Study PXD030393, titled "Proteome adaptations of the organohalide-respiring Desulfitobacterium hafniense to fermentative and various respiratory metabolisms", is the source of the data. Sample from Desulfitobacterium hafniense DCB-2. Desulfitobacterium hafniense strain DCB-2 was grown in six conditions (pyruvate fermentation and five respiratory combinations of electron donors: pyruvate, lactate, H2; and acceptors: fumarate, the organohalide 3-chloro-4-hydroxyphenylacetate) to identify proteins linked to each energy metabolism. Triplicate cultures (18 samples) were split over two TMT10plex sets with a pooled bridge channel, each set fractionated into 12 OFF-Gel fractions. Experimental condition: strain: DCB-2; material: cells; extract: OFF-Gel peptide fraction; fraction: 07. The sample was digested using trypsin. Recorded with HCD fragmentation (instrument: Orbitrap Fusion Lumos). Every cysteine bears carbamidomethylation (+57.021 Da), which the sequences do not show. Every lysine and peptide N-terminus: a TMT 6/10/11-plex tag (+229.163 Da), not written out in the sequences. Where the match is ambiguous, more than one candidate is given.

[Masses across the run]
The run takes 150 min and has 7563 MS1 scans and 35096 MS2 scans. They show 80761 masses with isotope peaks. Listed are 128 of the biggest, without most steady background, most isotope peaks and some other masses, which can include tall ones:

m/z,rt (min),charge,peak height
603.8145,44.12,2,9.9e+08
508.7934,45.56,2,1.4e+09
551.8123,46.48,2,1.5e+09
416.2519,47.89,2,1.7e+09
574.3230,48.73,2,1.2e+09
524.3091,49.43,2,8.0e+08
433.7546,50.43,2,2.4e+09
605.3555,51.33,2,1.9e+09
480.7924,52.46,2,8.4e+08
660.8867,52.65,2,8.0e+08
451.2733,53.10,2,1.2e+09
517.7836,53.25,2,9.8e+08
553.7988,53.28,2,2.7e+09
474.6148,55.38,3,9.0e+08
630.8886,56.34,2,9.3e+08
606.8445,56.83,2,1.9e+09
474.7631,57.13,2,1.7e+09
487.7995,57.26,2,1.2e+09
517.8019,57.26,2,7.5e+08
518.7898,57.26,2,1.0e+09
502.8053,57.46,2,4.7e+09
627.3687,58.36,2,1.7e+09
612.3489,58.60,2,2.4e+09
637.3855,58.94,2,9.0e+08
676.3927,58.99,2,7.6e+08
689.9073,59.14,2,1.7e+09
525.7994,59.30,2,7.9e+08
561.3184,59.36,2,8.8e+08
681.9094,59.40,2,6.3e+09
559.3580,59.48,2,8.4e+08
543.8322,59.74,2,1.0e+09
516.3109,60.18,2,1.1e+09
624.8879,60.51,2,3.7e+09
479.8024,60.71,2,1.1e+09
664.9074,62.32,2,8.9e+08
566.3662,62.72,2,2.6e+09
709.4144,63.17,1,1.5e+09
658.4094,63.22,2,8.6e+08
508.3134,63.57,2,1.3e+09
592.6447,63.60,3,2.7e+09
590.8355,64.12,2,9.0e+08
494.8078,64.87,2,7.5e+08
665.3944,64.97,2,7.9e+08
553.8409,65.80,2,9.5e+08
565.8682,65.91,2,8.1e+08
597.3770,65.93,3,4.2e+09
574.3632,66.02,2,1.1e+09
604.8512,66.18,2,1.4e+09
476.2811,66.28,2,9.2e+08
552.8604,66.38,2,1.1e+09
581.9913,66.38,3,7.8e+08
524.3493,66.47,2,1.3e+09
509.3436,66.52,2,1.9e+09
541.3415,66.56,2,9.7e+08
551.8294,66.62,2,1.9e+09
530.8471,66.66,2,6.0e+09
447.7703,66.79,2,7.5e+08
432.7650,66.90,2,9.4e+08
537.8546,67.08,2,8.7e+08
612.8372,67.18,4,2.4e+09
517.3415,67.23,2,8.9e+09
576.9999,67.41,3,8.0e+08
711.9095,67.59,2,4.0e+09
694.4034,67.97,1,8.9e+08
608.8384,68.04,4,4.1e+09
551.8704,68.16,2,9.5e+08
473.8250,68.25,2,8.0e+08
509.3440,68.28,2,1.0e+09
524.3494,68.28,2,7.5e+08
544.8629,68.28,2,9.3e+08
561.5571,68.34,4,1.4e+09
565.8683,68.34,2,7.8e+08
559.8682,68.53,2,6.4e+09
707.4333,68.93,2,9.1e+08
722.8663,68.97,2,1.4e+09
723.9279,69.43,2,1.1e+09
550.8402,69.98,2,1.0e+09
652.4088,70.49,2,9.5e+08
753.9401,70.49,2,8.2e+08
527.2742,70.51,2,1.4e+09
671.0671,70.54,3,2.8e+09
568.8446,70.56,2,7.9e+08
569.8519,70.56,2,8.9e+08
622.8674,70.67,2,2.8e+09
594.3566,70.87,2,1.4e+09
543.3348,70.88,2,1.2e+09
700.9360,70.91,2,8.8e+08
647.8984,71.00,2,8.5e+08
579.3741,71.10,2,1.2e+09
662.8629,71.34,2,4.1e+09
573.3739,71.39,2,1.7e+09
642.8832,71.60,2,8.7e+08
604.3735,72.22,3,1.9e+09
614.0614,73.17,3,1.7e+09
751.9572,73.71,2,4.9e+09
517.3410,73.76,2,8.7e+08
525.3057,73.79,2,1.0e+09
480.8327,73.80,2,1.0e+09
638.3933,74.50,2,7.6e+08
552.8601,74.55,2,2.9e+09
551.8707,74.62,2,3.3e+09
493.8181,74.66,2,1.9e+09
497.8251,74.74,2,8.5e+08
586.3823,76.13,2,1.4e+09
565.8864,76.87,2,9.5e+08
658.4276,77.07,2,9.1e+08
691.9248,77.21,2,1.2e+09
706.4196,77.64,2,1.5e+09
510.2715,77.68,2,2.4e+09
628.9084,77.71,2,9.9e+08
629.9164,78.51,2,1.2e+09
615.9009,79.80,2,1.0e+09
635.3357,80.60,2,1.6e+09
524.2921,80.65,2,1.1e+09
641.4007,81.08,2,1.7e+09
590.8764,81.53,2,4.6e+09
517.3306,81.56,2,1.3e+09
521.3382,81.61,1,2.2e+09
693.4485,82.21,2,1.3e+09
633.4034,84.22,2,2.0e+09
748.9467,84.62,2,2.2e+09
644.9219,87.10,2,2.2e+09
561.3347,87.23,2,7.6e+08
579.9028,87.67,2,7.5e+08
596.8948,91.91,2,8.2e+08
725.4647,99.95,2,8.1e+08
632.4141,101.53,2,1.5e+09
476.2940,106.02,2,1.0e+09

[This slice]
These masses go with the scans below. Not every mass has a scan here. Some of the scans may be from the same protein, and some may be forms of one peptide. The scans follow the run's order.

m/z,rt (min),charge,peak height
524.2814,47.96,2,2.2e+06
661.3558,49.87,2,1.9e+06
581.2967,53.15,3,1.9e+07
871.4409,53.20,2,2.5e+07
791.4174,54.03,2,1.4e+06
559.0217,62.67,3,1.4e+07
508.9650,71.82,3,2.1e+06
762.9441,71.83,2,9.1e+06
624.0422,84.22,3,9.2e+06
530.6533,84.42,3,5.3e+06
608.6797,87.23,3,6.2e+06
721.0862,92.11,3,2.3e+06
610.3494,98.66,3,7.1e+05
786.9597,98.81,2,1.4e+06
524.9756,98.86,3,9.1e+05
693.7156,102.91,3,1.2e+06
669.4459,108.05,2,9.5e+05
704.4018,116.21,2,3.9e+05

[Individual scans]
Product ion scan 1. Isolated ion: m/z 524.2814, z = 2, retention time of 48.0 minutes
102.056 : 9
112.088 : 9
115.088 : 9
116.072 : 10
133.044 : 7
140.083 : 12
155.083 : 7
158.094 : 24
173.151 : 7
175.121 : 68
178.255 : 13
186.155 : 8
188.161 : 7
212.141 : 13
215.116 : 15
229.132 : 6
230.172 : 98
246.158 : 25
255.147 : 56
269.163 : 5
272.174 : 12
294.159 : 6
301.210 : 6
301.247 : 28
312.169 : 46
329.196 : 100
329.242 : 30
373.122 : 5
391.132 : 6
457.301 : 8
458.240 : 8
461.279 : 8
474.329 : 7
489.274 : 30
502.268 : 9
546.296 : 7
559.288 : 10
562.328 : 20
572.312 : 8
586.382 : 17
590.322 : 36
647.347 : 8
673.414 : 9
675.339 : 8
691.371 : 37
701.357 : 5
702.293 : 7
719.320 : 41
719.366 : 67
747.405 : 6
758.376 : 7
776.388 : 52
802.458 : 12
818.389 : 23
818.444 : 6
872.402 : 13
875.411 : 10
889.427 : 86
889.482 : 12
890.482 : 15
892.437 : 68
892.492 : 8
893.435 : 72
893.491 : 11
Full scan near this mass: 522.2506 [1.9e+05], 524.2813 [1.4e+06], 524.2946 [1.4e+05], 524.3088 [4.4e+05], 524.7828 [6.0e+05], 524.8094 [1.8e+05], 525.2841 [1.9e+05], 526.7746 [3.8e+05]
Best match: VCTEGPR
Chance of being right: 99%
Close rivals: none
Ions assigned:
imm. E	102.056
imm. R-NH3	112.088
imm. C(cam)	133.044
internal GP	155.083
y1-NH3	158.094
y1	175.121
intact tag	230.172
y2-NH3	255.147
y2	272.174
a1	301.247
y3-NH3	312.169
y3	329.196
b1	329.242
internal CTE-H2O	373.122
internal CTE	391.132
y4	458.240
a2	461.279
b2	489.274
y5	559.288
a3	562.328
b3-H2O	572.312
b3	590.322
a4	691.371
b4-H2O	701.357
y6-NH3	702.293
y6	719.320
b4	719.366
b5-H2O	758.376
b5	776.388

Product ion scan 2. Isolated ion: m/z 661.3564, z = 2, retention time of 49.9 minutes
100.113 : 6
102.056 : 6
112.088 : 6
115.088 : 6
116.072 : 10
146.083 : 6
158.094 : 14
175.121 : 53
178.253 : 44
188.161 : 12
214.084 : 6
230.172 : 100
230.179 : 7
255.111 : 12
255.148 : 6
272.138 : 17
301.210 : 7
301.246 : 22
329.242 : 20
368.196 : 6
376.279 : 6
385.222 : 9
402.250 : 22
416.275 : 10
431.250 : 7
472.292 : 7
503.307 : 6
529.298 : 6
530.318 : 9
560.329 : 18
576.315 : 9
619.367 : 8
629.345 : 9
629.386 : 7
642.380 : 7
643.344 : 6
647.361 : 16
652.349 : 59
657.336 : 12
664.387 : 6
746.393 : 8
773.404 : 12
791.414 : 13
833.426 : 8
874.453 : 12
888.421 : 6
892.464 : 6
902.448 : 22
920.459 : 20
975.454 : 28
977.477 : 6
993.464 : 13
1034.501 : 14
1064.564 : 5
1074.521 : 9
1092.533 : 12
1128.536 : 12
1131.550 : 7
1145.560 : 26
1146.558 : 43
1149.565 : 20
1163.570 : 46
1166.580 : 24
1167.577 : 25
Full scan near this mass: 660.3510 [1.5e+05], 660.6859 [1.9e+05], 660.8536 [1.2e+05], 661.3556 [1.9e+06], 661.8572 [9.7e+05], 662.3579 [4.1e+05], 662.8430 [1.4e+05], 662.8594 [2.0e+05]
Best match: GGSVSESSGGLR
Chance of being right: 99%
Close rivals: none
Ions assigned:
imm. E	102.056
imm. R-NH3	112.088
y1-NH3	158.094
y1	175.121
intact tag	230.172
y4-NH3	385.222
y4	402.250
b3	431.250
b4	530.318
y6	576.315
precursor-H2O++	652.349
b6	746.393
b7	833.426
a8	892.464
b8-H2O	902.448
b8	920.459
b9	977.477
b10	1034.501

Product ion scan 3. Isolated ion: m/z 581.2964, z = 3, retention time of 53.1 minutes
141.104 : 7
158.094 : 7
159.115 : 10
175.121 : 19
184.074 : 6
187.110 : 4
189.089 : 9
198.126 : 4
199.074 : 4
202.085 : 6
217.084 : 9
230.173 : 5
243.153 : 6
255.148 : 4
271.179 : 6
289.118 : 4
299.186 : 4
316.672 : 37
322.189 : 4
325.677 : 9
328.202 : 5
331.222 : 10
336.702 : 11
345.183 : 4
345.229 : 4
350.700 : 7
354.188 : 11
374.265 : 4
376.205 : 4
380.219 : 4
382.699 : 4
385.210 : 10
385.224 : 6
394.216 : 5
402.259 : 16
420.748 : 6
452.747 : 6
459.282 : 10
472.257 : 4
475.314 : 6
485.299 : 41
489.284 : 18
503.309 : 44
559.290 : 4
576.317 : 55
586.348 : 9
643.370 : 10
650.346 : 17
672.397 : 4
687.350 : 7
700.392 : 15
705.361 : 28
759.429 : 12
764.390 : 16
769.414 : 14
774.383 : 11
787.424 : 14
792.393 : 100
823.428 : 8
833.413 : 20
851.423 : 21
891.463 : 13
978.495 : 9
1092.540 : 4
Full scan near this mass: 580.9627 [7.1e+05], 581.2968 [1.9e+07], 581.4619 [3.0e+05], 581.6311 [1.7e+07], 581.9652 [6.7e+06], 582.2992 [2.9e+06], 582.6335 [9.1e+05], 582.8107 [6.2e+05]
Against scan 2, this peptide measures about 420.17 Da heavier. Recurring here: that scan's y1 and y6. Shifted by that mass: scan 2's b3 to 851.423 (b7 here).
Best match: TATM(ox)GGSVSESSGGLR
Chance of being right: 99%
Close rivals: none
Ions assigned:
y1-NH3	158.094
internal SV-CO	159.115
y1	175.121
internal GGS-H2O	184.074
internal SV	187.110
internal SE-CO	189.089
internal SE-H2O	199.074
internal GGS	202.085
internal SE	217.084
intact tag	230.173
y2-NH3	271.179
internal SSGG	289.118
y3-NH3	328.202
b1	331.222
y3	345.229
a2	374.265
y4-NH3	385.224
b2	402.259
y5-NH3	472.257
a3	475.314
b3-H2O	485.299
y5	489.284
b3	503.309
y6-NH3	559.290
y6	576.317
b4-CH4SO	586.348
b5-CH4SO	643.370
b4	650.346
y7-H2O	687.350
b6-CH4SO	700.392
y7	705.361
b6	764.390
y8-H2O	774.383
b7-CH4SO	787.424
y8	792.393
a7	823.428
b7-H2O	833.413
b7	851.423
y9	891.463
y10	978.495
y12	1092.540

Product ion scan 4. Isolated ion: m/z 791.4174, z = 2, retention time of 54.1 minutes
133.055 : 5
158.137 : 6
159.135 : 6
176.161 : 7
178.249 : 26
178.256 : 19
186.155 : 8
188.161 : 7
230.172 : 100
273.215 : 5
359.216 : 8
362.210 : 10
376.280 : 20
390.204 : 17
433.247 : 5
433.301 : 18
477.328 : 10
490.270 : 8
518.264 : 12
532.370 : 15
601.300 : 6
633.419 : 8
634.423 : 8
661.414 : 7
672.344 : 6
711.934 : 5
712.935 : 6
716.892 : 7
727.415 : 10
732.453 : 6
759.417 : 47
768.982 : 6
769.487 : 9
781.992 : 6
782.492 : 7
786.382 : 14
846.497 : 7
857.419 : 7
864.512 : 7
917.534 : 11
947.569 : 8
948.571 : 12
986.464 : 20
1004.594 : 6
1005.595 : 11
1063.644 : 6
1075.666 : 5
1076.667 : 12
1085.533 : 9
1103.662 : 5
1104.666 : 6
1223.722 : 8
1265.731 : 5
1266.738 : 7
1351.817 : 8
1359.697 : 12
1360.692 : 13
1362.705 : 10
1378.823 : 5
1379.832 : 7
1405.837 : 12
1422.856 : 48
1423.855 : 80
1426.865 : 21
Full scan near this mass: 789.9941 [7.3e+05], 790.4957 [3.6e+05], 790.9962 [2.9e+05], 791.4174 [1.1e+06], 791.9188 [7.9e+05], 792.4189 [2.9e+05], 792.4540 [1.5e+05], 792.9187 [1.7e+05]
Best match: CQM(ox)ANAEVGK
Chance of being right: 99%
Close rivals: none
Ions assigned:
intact tag	230.172
a1	362.210
y1	376.280
b1	390.204
y2	433.301
a2	490.270
b2	518.264
y3	532.370
b3-CH4SO	601.300
y4	661.414
b4-CH4SO	672.344
y5	732.453
precursor-CH4SO++	759.417
b5-CH4SO	786.382
y6	846.497
b6-CH4SO	857.419
y7	917.534
b7-CH4SO	986.464
b8-CH4SO	1085.533

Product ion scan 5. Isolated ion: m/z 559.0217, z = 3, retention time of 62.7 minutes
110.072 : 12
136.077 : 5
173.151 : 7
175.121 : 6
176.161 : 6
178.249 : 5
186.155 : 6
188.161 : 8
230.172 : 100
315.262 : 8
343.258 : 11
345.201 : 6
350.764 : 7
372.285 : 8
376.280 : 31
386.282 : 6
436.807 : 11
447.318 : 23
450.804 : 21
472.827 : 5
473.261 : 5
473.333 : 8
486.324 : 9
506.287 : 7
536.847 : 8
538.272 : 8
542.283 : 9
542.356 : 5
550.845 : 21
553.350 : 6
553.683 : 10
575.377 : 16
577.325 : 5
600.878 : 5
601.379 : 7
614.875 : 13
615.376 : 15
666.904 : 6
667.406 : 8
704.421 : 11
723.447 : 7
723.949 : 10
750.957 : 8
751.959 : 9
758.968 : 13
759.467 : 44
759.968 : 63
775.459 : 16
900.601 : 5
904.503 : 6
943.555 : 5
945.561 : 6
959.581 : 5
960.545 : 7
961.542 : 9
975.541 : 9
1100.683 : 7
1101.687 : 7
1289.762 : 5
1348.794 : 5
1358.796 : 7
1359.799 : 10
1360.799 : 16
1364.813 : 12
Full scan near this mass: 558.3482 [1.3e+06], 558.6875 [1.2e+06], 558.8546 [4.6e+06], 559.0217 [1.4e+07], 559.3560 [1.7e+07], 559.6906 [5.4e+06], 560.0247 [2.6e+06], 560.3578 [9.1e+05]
Best match: LKAEAEQAK
Chance of being right: 99%
Close rivals: none
Ions assigned:
intact tag	230.172
a1	315.262
b1	343.258
b2++	350.764
y1	376.280
b3++	386.282
y2	447.318
b4++	450.804
b5++	486.324
b6++	550.845
precursor-NH3+++	553.350
precursor-NH3+++ iso1	553.683
y3	575.377
b7++	614.875
b7++ iso1	615.376
y8++	666.904
y8++ iso1	667.406
y4	704.421
y5	775.459
b4	900.601
y6	904.503
y7	975.541
b6	1100.683
b6 iso1	1101.687

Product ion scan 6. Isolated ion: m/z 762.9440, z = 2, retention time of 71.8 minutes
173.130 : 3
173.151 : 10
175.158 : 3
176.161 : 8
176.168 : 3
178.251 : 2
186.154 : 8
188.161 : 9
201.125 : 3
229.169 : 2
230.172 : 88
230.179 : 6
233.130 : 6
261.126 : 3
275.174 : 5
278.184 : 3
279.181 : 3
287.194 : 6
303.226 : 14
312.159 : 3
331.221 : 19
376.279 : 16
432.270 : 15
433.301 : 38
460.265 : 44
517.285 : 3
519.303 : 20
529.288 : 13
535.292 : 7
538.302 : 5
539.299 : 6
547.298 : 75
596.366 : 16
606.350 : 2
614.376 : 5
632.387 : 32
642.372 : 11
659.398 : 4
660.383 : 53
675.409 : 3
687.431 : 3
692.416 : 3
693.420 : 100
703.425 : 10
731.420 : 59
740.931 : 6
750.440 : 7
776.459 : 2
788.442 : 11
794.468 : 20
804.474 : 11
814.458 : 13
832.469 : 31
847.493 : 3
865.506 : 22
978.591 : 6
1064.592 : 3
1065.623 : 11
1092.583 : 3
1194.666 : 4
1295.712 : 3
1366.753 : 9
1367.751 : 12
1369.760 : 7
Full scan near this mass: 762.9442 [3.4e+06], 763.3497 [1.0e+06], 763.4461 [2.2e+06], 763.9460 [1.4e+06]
Best match: TESIATPYGK
Chance of being right: 99%
Close rivals: none
Ions assigned:
internal SI-CO	173.130
internal SI	201.125
intact tag	230.172
internal PY-CO	233.130
internal PY	261.126
a1	303.226
b1	331.221
y1	376.279
a2	432.270
y2	433.301
b2	460.265
a3	519.303
b3-H2O	529.288
b3	547.298
y3	596.366
a4	632.387
b4-H2O	642.372
b4	660.383
y4-H2O	675.409
y4	693.420
a5	703.425
b5	731.420
y5-H2O	776.459
y5	794.468
a6	804.474
b6-H2O	814.458
b6	832.469
y6-H2O	847.493
y6	865.506
y7	978.591
a8	1064.592
y8	1065.623
b8	1092.583
y9	1194.666

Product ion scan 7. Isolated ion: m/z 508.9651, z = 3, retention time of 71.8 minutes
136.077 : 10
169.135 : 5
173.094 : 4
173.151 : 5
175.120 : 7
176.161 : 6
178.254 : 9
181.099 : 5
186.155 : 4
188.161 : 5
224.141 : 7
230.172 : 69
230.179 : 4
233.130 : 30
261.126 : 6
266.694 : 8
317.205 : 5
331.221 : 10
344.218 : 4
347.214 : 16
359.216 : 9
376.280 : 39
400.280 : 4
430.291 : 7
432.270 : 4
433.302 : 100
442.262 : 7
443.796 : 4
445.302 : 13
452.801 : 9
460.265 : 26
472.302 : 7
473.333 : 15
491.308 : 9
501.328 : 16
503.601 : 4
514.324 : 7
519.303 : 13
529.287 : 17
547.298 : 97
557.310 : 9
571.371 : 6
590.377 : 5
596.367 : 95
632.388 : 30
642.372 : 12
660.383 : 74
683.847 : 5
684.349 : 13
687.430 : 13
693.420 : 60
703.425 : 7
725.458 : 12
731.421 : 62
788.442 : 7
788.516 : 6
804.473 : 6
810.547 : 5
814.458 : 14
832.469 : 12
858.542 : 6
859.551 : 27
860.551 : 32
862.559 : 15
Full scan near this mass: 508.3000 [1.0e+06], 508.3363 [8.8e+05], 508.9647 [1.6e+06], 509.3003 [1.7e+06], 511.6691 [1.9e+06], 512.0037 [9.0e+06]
Same neutral mass as scan 6, at another charge and at about the same time. Shared peaks include that scan's b3, b4, b5, b6, y1, y2, y3 and y4.
Best match: TESIATPYGK
Chance of being right: 99%
Close rivals: none
Ions assigned:
imm. Y	136.077
internal AT	173.094
intact tag	230.172
internal PY-CO	233.130
internal PY	261.126
b1	331.221
y4++	347.214
y1	376.280
a2	432.270
y2	433.302
b2	460.265
a3	519.303
b3-H2O	529.287
b3	547.298
y3	596.367
a4	632.388
b4-H2O	642.372
b4	660.383
y4	693.420
a5	703.425
b5	731.421
a6	804.473
b6-H2O	814.458
b6	832.469

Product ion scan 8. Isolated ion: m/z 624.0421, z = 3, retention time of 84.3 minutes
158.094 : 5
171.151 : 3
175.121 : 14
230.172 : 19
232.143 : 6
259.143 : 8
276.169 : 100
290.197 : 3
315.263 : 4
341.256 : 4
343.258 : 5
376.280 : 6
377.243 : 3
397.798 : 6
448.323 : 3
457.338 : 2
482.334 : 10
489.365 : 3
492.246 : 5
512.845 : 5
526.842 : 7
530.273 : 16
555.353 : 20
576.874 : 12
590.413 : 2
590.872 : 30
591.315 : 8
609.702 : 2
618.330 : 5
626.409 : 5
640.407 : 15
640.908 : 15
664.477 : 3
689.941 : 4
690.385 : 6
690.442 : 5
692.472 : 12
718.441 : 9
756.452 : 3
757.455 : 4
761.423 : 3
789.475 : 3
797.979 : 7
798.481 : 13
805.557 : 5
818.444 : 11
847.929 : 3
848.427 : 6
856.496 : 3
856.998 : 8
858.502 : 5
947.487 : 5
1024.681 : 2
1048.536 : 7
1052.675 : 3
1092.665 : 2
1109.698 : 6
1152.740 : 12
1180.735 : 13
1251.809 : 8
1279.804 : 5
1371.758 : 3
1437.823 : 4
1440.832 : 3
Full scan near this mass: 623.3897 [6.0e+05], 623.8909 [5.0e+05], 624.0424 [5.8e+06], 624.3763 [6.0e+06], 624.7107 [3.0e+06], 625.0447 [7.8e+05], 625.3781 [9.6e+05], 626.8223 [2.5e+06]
Best match: IRPLLTEGAVVTDTR
Chance of being right: 99%
Close rivals: none
Ions assigned:
y1-NH3	158.094
y1	175.121
intact tag	230.172
y2-NH3	259.143
y2	276.169
b3-NH3++	290.197
a1	315.263
b1	343.258
b2-NH3	482.334
y4	492.246
b7++	526.842
b8++	555.353
b9++	590.872
y5	591.315
b10++	640.407
b10++ iso1	640.908
b11++	689.941
y6	690.385
b11++ iso1	690.442
b4-NH3	692.472
y7	761.423
b13++	797.979
b13++ iso1	798.481
b5-NH3	805.557
y8	818.444
y9	947.487
a7	1024.681
y10	1048.536
b7	1052.675
b8-NH3	1092.665
b8	1109.698
a9	1152.740
b9	1180.735
a10	1251.809
b10	1279.804
y13	1371.758

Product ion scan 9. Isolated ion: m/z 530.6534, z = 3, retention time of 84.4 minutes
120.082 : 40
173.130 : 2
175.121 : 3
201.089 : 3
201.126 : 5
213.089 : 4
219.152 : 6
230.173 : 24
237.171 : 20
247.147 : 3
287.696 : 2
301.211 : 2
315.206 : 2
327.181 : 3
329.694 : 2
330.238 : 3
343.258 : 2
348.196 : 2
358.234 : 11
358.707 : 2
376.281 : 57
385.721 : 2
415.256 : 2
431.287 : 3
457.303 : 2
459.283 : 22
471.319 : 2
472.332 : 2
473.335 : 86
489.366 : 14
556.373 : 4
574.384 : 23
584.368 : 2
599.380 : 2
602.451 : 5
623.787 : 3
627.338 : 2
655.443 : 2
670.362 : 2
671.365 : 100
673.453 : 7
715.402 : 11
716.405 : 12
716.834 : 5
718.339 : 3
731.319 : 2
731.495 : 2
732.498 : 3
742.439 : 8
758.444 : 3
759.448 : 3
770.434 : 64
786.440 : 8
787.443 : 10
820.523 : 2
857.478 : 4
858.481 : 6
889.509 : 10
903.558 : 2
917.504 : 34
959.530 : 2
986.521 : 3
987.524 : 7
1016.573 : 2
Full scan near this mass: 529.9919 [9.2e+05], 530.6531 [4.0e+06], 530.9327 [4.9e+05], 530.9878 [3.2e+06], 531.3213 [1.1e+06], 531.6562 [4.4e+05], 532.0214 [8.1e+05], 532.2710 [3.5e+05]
Best match: QTPDVFVTPK
Chance of being right: 99%
Close rivals: none
Ions assigned:
imm. F	120.082
internal VT-CO	173.130
internal VT	201.126
internal PD	213.089
internal VF-CO	219.152
intact tag	230.173
y2++	237.171
internal VF	247.147
y3++	287.696
a1	330.238
internal FVT	348.196
b1	358.234
y1	376.281
a2	431.287
b2	459.283
y2	473.335
y3-H2O	556.373
y3	574.384
y4-H2O	655.443
b4	671.365
y4	673.453
a5	742.439
b5	770.434
y5	820.523
a6	889.509
b6	917.504
b7	1016.573

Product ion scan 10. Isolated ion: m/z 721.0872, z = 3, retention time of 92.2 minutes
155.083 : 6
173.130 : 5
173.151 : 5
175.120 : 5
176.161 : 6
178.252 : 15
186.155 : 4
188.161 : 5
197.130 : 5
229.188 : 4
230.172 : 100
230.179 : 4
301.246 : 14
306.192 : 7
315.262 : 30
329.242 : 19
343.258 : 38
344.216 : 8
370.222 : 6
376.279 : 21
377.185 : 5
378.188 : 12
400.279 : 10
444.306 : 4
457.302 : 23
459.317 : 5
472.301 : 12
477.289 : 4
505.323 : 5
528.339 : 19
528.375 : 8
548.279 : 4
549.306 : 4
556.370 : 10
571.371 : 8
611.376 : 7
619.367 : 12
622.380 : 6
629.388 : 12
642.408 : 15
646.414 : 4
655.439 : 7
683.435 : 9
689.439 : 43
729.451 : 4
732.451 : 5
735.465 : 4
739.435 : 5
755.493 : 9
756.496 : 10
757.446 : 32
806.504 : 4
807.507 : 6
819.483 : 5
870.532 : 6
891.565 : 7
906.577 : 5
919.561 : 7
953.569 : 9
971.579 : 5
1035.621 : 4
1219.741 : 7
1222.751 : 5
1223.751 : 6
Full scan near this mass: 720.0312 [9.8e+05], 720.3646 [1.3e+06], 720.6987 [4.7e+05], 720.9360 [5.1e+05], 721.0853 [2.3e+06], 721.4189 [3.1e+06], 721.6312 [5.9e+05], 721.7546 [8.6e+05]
Best match: NLATQITVASNSLNEK
Chance of being right: 99%
Close rivals: none
Ions assigned:
intact tag	230.172
b1	344.216
y1	376.279
b2	457.302
y2	505.323
b3	528.339
b4-H2O	611.376
y3	619.367
b4	629.388
a5	729.451
y4	732.451
b5-H2O	739.435
b5	757.446
y5	819.483
b6	870.532
b7-H2O	953.569
b7	971.579

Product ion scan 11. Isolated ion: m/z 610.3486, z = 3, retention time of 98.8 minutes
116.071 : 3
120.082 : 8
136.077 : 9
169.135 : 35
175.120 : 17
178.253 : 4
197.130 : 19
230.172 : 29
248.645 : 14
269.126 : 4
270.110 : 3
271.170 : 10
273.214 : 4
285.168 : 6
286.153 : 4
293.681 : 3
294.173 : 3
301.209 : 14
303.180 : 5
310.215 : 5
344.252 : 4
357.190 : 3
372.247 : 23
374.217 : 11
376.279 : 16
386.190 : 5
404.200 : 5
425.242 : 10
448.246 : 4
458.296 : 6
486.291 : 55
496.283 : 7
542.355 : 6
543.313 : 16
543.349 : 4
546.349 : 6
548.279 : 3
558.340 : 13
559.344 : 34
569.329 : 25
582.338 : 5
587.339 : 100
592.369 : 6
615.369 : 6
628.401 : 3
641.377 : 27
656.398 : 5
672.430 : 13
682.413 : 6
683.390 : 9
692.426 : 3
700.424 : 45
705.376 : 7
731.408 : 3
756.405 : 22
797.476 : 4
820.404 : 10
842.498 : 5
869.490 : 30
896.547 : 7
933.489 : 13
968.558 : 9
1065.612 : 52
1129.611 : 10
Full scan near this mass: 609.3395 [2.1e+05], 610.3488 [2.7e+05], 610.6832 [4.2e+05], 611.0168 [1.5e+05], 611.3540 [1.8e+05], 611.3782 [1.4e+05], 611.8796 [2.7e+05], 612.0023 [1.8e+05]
Best match: AANTLPVLDM(ox)ALAQR
Chance of being right: 99%
Close rivals: none
Ions assigned:
internal PV-CO	169.135
y1	175.120
internal PV	197.130
intact tag	230.172
a1	273.214
y2-H2O	285.168
y2-NH3	286.153
b1	301.209
y2	303.180
internal LPV	310.215
a2	344.252
y3-NH3	357.190
b2	372.247
y3	374.217
internal PVLD	425.242
a3	458.296
b3	486.291
y5	558.340
a4	559.344
b4-H2O	569.329
b4	587.339
y6-CH4SO	641.377
a5	672.430
b5-H2O	682.413
b5	700.424
y6	705.376
y14-NH3++	756.405
b6	797.476
y7	820.404
y8-CH4SO	869.490
b7	896.547
y8	933.489
y9-CH4SO	968.558
y10-CH4SO	1065.612
y10	1129.611

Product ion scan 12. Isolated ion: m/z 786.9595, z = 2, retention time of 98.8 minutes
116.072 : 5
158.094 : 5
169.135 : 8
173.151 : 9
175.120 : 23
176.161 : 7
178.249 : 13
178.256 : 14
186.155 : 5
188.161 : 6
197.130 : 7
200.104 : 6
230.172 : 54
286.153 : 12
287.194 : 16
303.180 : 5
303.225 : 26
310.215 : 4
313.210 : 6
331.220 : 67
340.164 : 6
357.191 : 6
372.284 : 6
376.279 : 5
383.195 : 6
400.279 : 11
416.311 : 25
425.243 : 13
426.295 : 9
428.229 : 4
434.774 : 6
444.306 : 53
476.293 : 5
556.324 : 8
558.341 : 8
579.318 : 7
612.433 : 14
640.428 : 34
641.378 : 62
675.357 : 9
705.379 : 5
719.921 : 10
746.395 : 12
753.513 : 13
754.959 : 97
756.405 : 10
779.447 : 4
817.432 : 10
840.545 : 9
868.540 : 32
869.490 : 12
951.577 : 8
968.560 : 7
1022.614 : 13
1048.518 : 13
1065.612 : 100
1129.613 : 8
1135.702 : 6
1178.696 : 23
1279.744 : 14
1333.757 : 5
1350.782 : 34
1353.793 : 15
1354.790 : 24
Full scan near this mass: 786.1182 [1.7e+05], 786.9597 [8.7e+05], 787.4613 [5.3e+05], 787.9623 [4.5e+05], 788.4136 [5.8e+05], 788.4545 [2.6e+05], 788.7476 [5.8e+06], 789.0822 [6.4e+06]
Compared with scan 11, the neutral mass is about 256.12 Da lighter. The peaks in common include that scan's y1, y2, y5, y6 and y10. Moved by the same mass: scan 11's b4 to 331.220 (b1 here), b5 to 444.306 (b2 here), b7 to 640.428 (b4 here).
Best match: TLPVLDM(ox)ALAQR
Chance of being right: 99%
Close rivals: none
Ions assigned:
y1-NH3	158.094
y1	175.120
intact tag	230.172
y2-NH3	286.153
y2	303.180
a1	303.225
internal LPV	310.215
b1	331.220
y3-NH3	357.191
a2	416.311
internal PVLD	425.243
b2-H2O	426.295
b2	444.306
y5	558.341
a4	612.433
b4	640.428
y6-CH4SO	641.378
y6	705.379
b5	753.513
precursor-CH4SO++	754.959
y7-CH4SO	756.405
a6	840.545
b6	868.540
y8-CH4SO	869.490
b7-CH4SO	951.577
y9-CH4SO	968.560
b8-CH4SO	1022.614
y10-CH4SO	1065.612
y10	1129.613
b9-CH4SO	1135.702
y11-CH4SO	1178.696

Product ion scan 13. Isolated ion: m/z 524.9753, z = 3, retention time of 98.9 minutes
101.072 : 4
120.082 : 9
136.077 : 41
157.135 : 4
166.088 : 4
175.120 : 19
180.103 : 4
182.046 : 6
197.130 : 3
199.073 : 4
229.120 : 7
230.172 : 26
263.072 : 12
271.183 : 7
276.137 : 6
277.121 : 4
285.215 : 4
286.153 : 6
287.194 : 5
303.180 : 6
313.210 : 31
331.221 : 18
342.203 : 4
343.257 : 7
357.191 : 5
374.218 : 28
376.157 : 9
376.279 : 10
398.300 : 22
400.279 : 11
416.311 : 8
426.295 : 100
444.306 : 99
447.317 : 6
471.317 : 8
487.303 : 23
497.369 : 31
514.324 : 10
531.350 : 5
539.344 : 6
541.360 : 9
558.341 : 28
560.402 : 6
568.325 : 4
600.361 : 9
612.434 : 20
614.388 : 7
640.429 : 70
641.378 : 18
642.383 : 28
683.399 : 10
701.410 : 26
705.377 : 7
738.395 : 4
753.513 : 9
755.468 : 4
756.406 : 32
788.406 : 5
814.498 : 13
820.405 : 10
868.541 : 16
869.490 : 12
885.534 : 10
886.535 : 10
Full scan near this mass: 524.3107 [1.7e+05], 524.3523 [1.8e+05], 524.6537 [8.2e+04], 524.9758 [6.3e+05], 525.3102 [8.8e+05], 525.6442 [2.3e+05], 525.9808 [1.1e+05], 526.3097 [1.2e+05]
Same neutral mass as scan 12, at another charge and at about the same time. Recurring here: that scan's b2, b4, b5, b6, y1, y2, y5 and y6.
Best match: TLPVLDM(ox)ALAQR
Chance of being right: 99%
Close rivals: none
Ions assigned:
imm. Q	101.072
y1	175.120
internal PV	197.130
internal LD	229.120
intact tag	230.172
internal DM(ox)	263.072
y2-NH3	286.153
y2	303.180
b1	331.221
y3-NH3	357.191
y3	374.218
internal LDM(ox)	376.157
a2	416.311
b2-H2O	426.295
b2	444.306
y4	487.303
b3	541.360
y5	558.341
a4	612.434
b4	640.429
y6-CH4SO	641.378
y6	705.377
b5	753.513
y7-CH4SO	756.406
y7	820.405
b6	868.541
y8-CH4SO	869.490

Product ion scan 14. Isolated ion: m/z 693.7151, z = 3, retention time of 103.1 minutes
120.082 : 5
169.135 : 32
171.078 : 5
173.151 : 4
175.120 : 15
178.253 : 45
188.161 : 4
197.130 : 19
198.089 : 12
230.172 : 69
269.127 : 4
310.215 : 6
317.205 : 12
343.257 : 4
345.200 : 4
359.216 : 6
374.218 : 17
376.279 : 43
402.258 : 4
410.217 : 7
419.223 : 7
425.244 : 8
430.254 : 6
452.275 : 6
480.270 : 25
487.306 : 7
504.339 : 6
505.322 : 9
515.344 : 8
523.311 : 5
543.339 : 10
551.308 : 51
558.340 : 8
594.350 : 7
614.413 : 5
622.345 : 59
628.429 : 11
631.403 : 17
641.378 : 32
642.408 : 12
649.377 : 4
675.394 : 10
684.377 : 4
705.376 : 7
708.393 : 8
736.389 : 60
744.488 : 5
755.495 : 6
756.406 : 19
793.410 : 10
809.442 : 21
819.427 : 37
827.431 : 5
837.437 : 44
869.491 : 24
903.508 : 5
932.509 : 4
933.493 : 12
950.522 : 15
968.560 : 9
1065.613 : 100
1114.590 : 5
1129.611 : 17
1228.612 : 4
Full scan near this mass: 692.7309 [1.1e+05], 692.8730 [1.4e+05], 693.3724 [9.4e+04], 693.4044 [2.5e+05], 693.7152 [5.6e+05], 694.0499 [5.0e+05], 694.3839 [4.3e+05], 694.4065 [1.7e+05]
Against scan 11, the neutral mass is about 250.10 Da heavier. The peaks in common include scan 11's y1, y3, y5, y6, y8 and y10. Moved by the same mass: that scan's b1 to 551.308 (b3 here), b2 to 622.345 (b4 here), b3 to 736.389 (b5 here), b4 to 837.437 (b6 here), b5 to 950.522 (b7 here).
Best match: SYAANTLPVLDM(ox)ALAQR
Chance of being right: 99%
Close rivals: none
Ions assigned:
y1	175.120
intact tag	230.172
internal LPV	310.215
b1	317.205
y3	374.218
internal PVLD	425.244
a2	452.275
b2	480.270
y4	487.306
a3	523.311
b3	551.308
y5	558.340
a4	594.350
b4	622.345
y6-CH4SO	641.378
y6	705.376
a5	708.393
b5	736.389
y14-NH3++	756.406
a6	809.442
b6-H2O	819.427
b6	837.437
y8-CH4SO	869.491
b7-H2O	932.509
y8	933.493
b7	950.522
y9-CH4SO	968.560
y10-CH4SO	1065.613
y10	1129.611

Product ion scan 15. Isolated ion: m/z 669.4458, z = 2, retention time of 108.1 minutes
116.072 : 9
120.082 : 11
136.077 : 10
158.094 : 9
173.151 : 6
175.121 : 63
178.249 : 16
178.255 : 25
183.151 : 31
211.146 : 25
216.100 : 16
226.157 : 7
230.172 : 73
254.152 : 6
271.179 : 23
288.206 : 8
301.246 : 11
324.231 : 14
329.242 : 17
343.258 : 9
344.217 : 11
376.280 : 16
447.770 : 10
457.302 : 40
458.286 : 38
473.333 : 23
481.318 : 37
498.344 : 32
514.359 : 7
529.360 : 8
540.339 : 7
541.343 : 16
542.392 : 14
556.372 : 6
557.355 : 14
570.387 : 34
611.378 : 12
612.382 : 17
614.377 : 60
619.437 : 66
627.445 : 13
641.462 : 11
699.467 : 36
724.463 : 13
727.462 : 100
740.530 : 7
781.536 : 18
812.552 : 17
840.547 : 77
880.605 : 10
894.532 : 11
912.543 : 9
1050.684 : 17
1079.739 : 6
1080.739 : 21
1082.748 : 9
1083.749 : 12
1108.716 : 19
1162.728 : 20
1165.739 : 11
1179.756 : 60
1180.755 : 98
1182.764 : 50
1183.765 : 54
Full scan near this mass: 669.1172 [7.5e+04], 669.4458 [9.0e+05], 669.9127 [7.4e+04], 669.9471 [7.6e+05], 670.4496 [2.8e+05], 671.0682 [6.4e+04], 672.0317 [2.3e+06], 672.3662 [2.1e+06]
Best match: no peptide assigned

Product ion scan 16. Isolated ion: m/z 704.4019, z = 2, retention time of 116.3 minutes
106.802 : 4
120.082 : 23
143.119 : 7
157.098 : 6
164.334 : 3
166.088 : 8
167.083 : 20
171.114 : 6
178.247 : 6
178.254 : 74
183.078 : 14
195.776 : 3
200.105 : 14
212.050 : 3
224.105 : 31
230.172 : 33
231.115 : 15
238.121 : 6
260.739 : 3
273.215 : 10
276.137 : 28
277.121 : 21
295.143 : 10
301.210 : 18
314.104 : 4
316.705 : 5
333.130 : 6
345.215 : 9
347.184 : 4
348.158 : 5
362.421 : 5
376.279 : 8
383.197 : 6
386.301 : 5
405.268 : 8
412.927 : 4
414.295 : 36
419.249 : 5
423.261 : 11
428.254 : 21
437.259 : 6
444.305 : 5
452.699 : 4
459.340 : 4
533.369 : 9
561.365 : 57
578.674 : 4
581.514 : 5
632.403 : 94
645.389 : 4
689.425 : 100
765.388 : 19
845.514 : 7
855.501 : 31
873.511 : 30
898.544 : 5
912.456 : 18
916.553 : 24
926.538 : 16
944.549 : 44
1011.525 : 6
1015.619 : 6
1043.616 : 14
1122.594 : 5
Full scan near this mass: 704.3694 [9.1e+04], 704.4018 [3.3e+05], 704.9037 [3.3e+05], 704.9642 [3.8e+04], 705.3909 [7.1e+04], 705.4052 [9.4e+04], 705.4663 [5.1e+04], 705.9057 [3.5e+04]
Best match: ALFAGPSAVAQF
Chance of being right: 99%
Close rivals: none
Ions assigned:
imm. F	120.082
internal AV-CO	143.119
y1	166.088
internal AV	171.114
internal AQ	200.105
intact tag	230.172
a1	273.215
y2-H2O	276.137
y2-NH3	277.121
b1	301.210
y3-NH3	348.158
a2	386.301
b2	414.295
a3	533.369
b3	561.365
b4	632.403
b5	689.425
a7	845.514
b7-H2O	855.501
b7	873.511
a8	916.553
b8-H2O	926.538
b8	944.549
a9	1015.619
b9	1043.616

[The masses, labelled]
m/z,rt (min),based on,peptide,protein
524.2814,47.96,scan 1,VCTEGPR,Probable 6-oxopurine nucleoside phosphorylase (B8FRM2)
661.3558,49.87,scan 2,GGSVSESSGGLR,FAD linked oxidase domain protein (B8FWM1)
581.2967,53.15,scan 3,TATM(ox)GGSVSESSGGLR,FAD linked oxidase domain protein (B8FWM1)
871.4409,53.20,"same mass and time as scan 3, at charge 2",TATM(ox)GGSVSESSGGLR,FAD linked oxidase domain protein (B8FWM1)
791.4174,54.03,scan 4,CQM(ox)ANAEVGK,Probable 6-oxopurine nucleoside phosphorylase (B8FRM2)
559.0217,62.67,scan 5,LKAEAEQAK,Peptidase M23 (B8FYY3)
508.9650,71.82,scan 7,TESIATPYGK,Probable 6-oxopurine nucleoside phosphorylase (B8FRM2)
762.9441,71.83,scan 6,TESIATPYGK,Probable 6-oxopurine nucleoside phosphorylase (B8FRM2)
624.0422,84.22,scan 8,IRPLLTEGAVVTDTR,Probable butyrate:acetyl-CoA coenzyme A-transferase (B8FWN2)
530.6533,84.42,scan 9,QTPDVFVTPK,FAD linked oxidase domain protein (B8FWM1)
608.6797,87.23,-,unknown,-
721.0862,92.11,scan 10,NLATQITVASNSLNEK,Peptidase M23 (B8FYY3)
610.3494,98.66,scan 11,AANTLPVLDM(ox)ALAQR,Probable butyrate:acetyl-CoA coenzyme A-transferase (B8FWN2)
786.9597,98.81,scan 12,TLPVLDM(ox)ALAQR,Probable butyrate:acetyl-CoA coenzyme A-transferase (B8FWN2)
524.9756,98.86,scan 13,TLPVLDM(ox)ALAQR,Probable butyrate:acetyl-CoA coenzyme A-transferase (B8FWN2)
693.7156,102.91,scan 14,SYAANTLPVLDM(ox)ALAQR,Probable butyrate:acetyl-CoA coenzyme A-transferase (B8FWN2)
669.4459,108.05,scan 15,unknown,-
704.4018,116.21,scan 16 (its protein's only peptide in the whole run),ALFAGPSAVAQF,"TRAP transporter solute receptor, TAXI family (B8FV39) (rests on one peptide)"

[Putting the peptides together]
- Scans 1, 4, 6 and 7: 3 peptides of Probable 6-oxopurine nucleoside phosphorylase (Dhaf_3766, B8FRM2). These scans cover residues 17-26, 153-159 and 248-257 of its 258 residues.
- Scans 2, 3 and 9: 3 peptides of FAD linked oxidase domain protein (Dhaf_4518, B8FWM1). These scans cover residues 40-49 and 139-154 of its 462 residues.
- Scans 5 and 10: 2 peptides of Peptidase M23 (Dhaf_4740, B8FYY3). These scans cover residues 66-81 and 186-194 of its 377 residues.
- Scans 8, 11, 12, 13 and 14: 4 peptides of Probable butyrate:acetyl-CoA coenzyme A-transferase (Dhaf_4529, B8FWN2). These scans cover residues 31-47 and 378-392 of its 446 residues.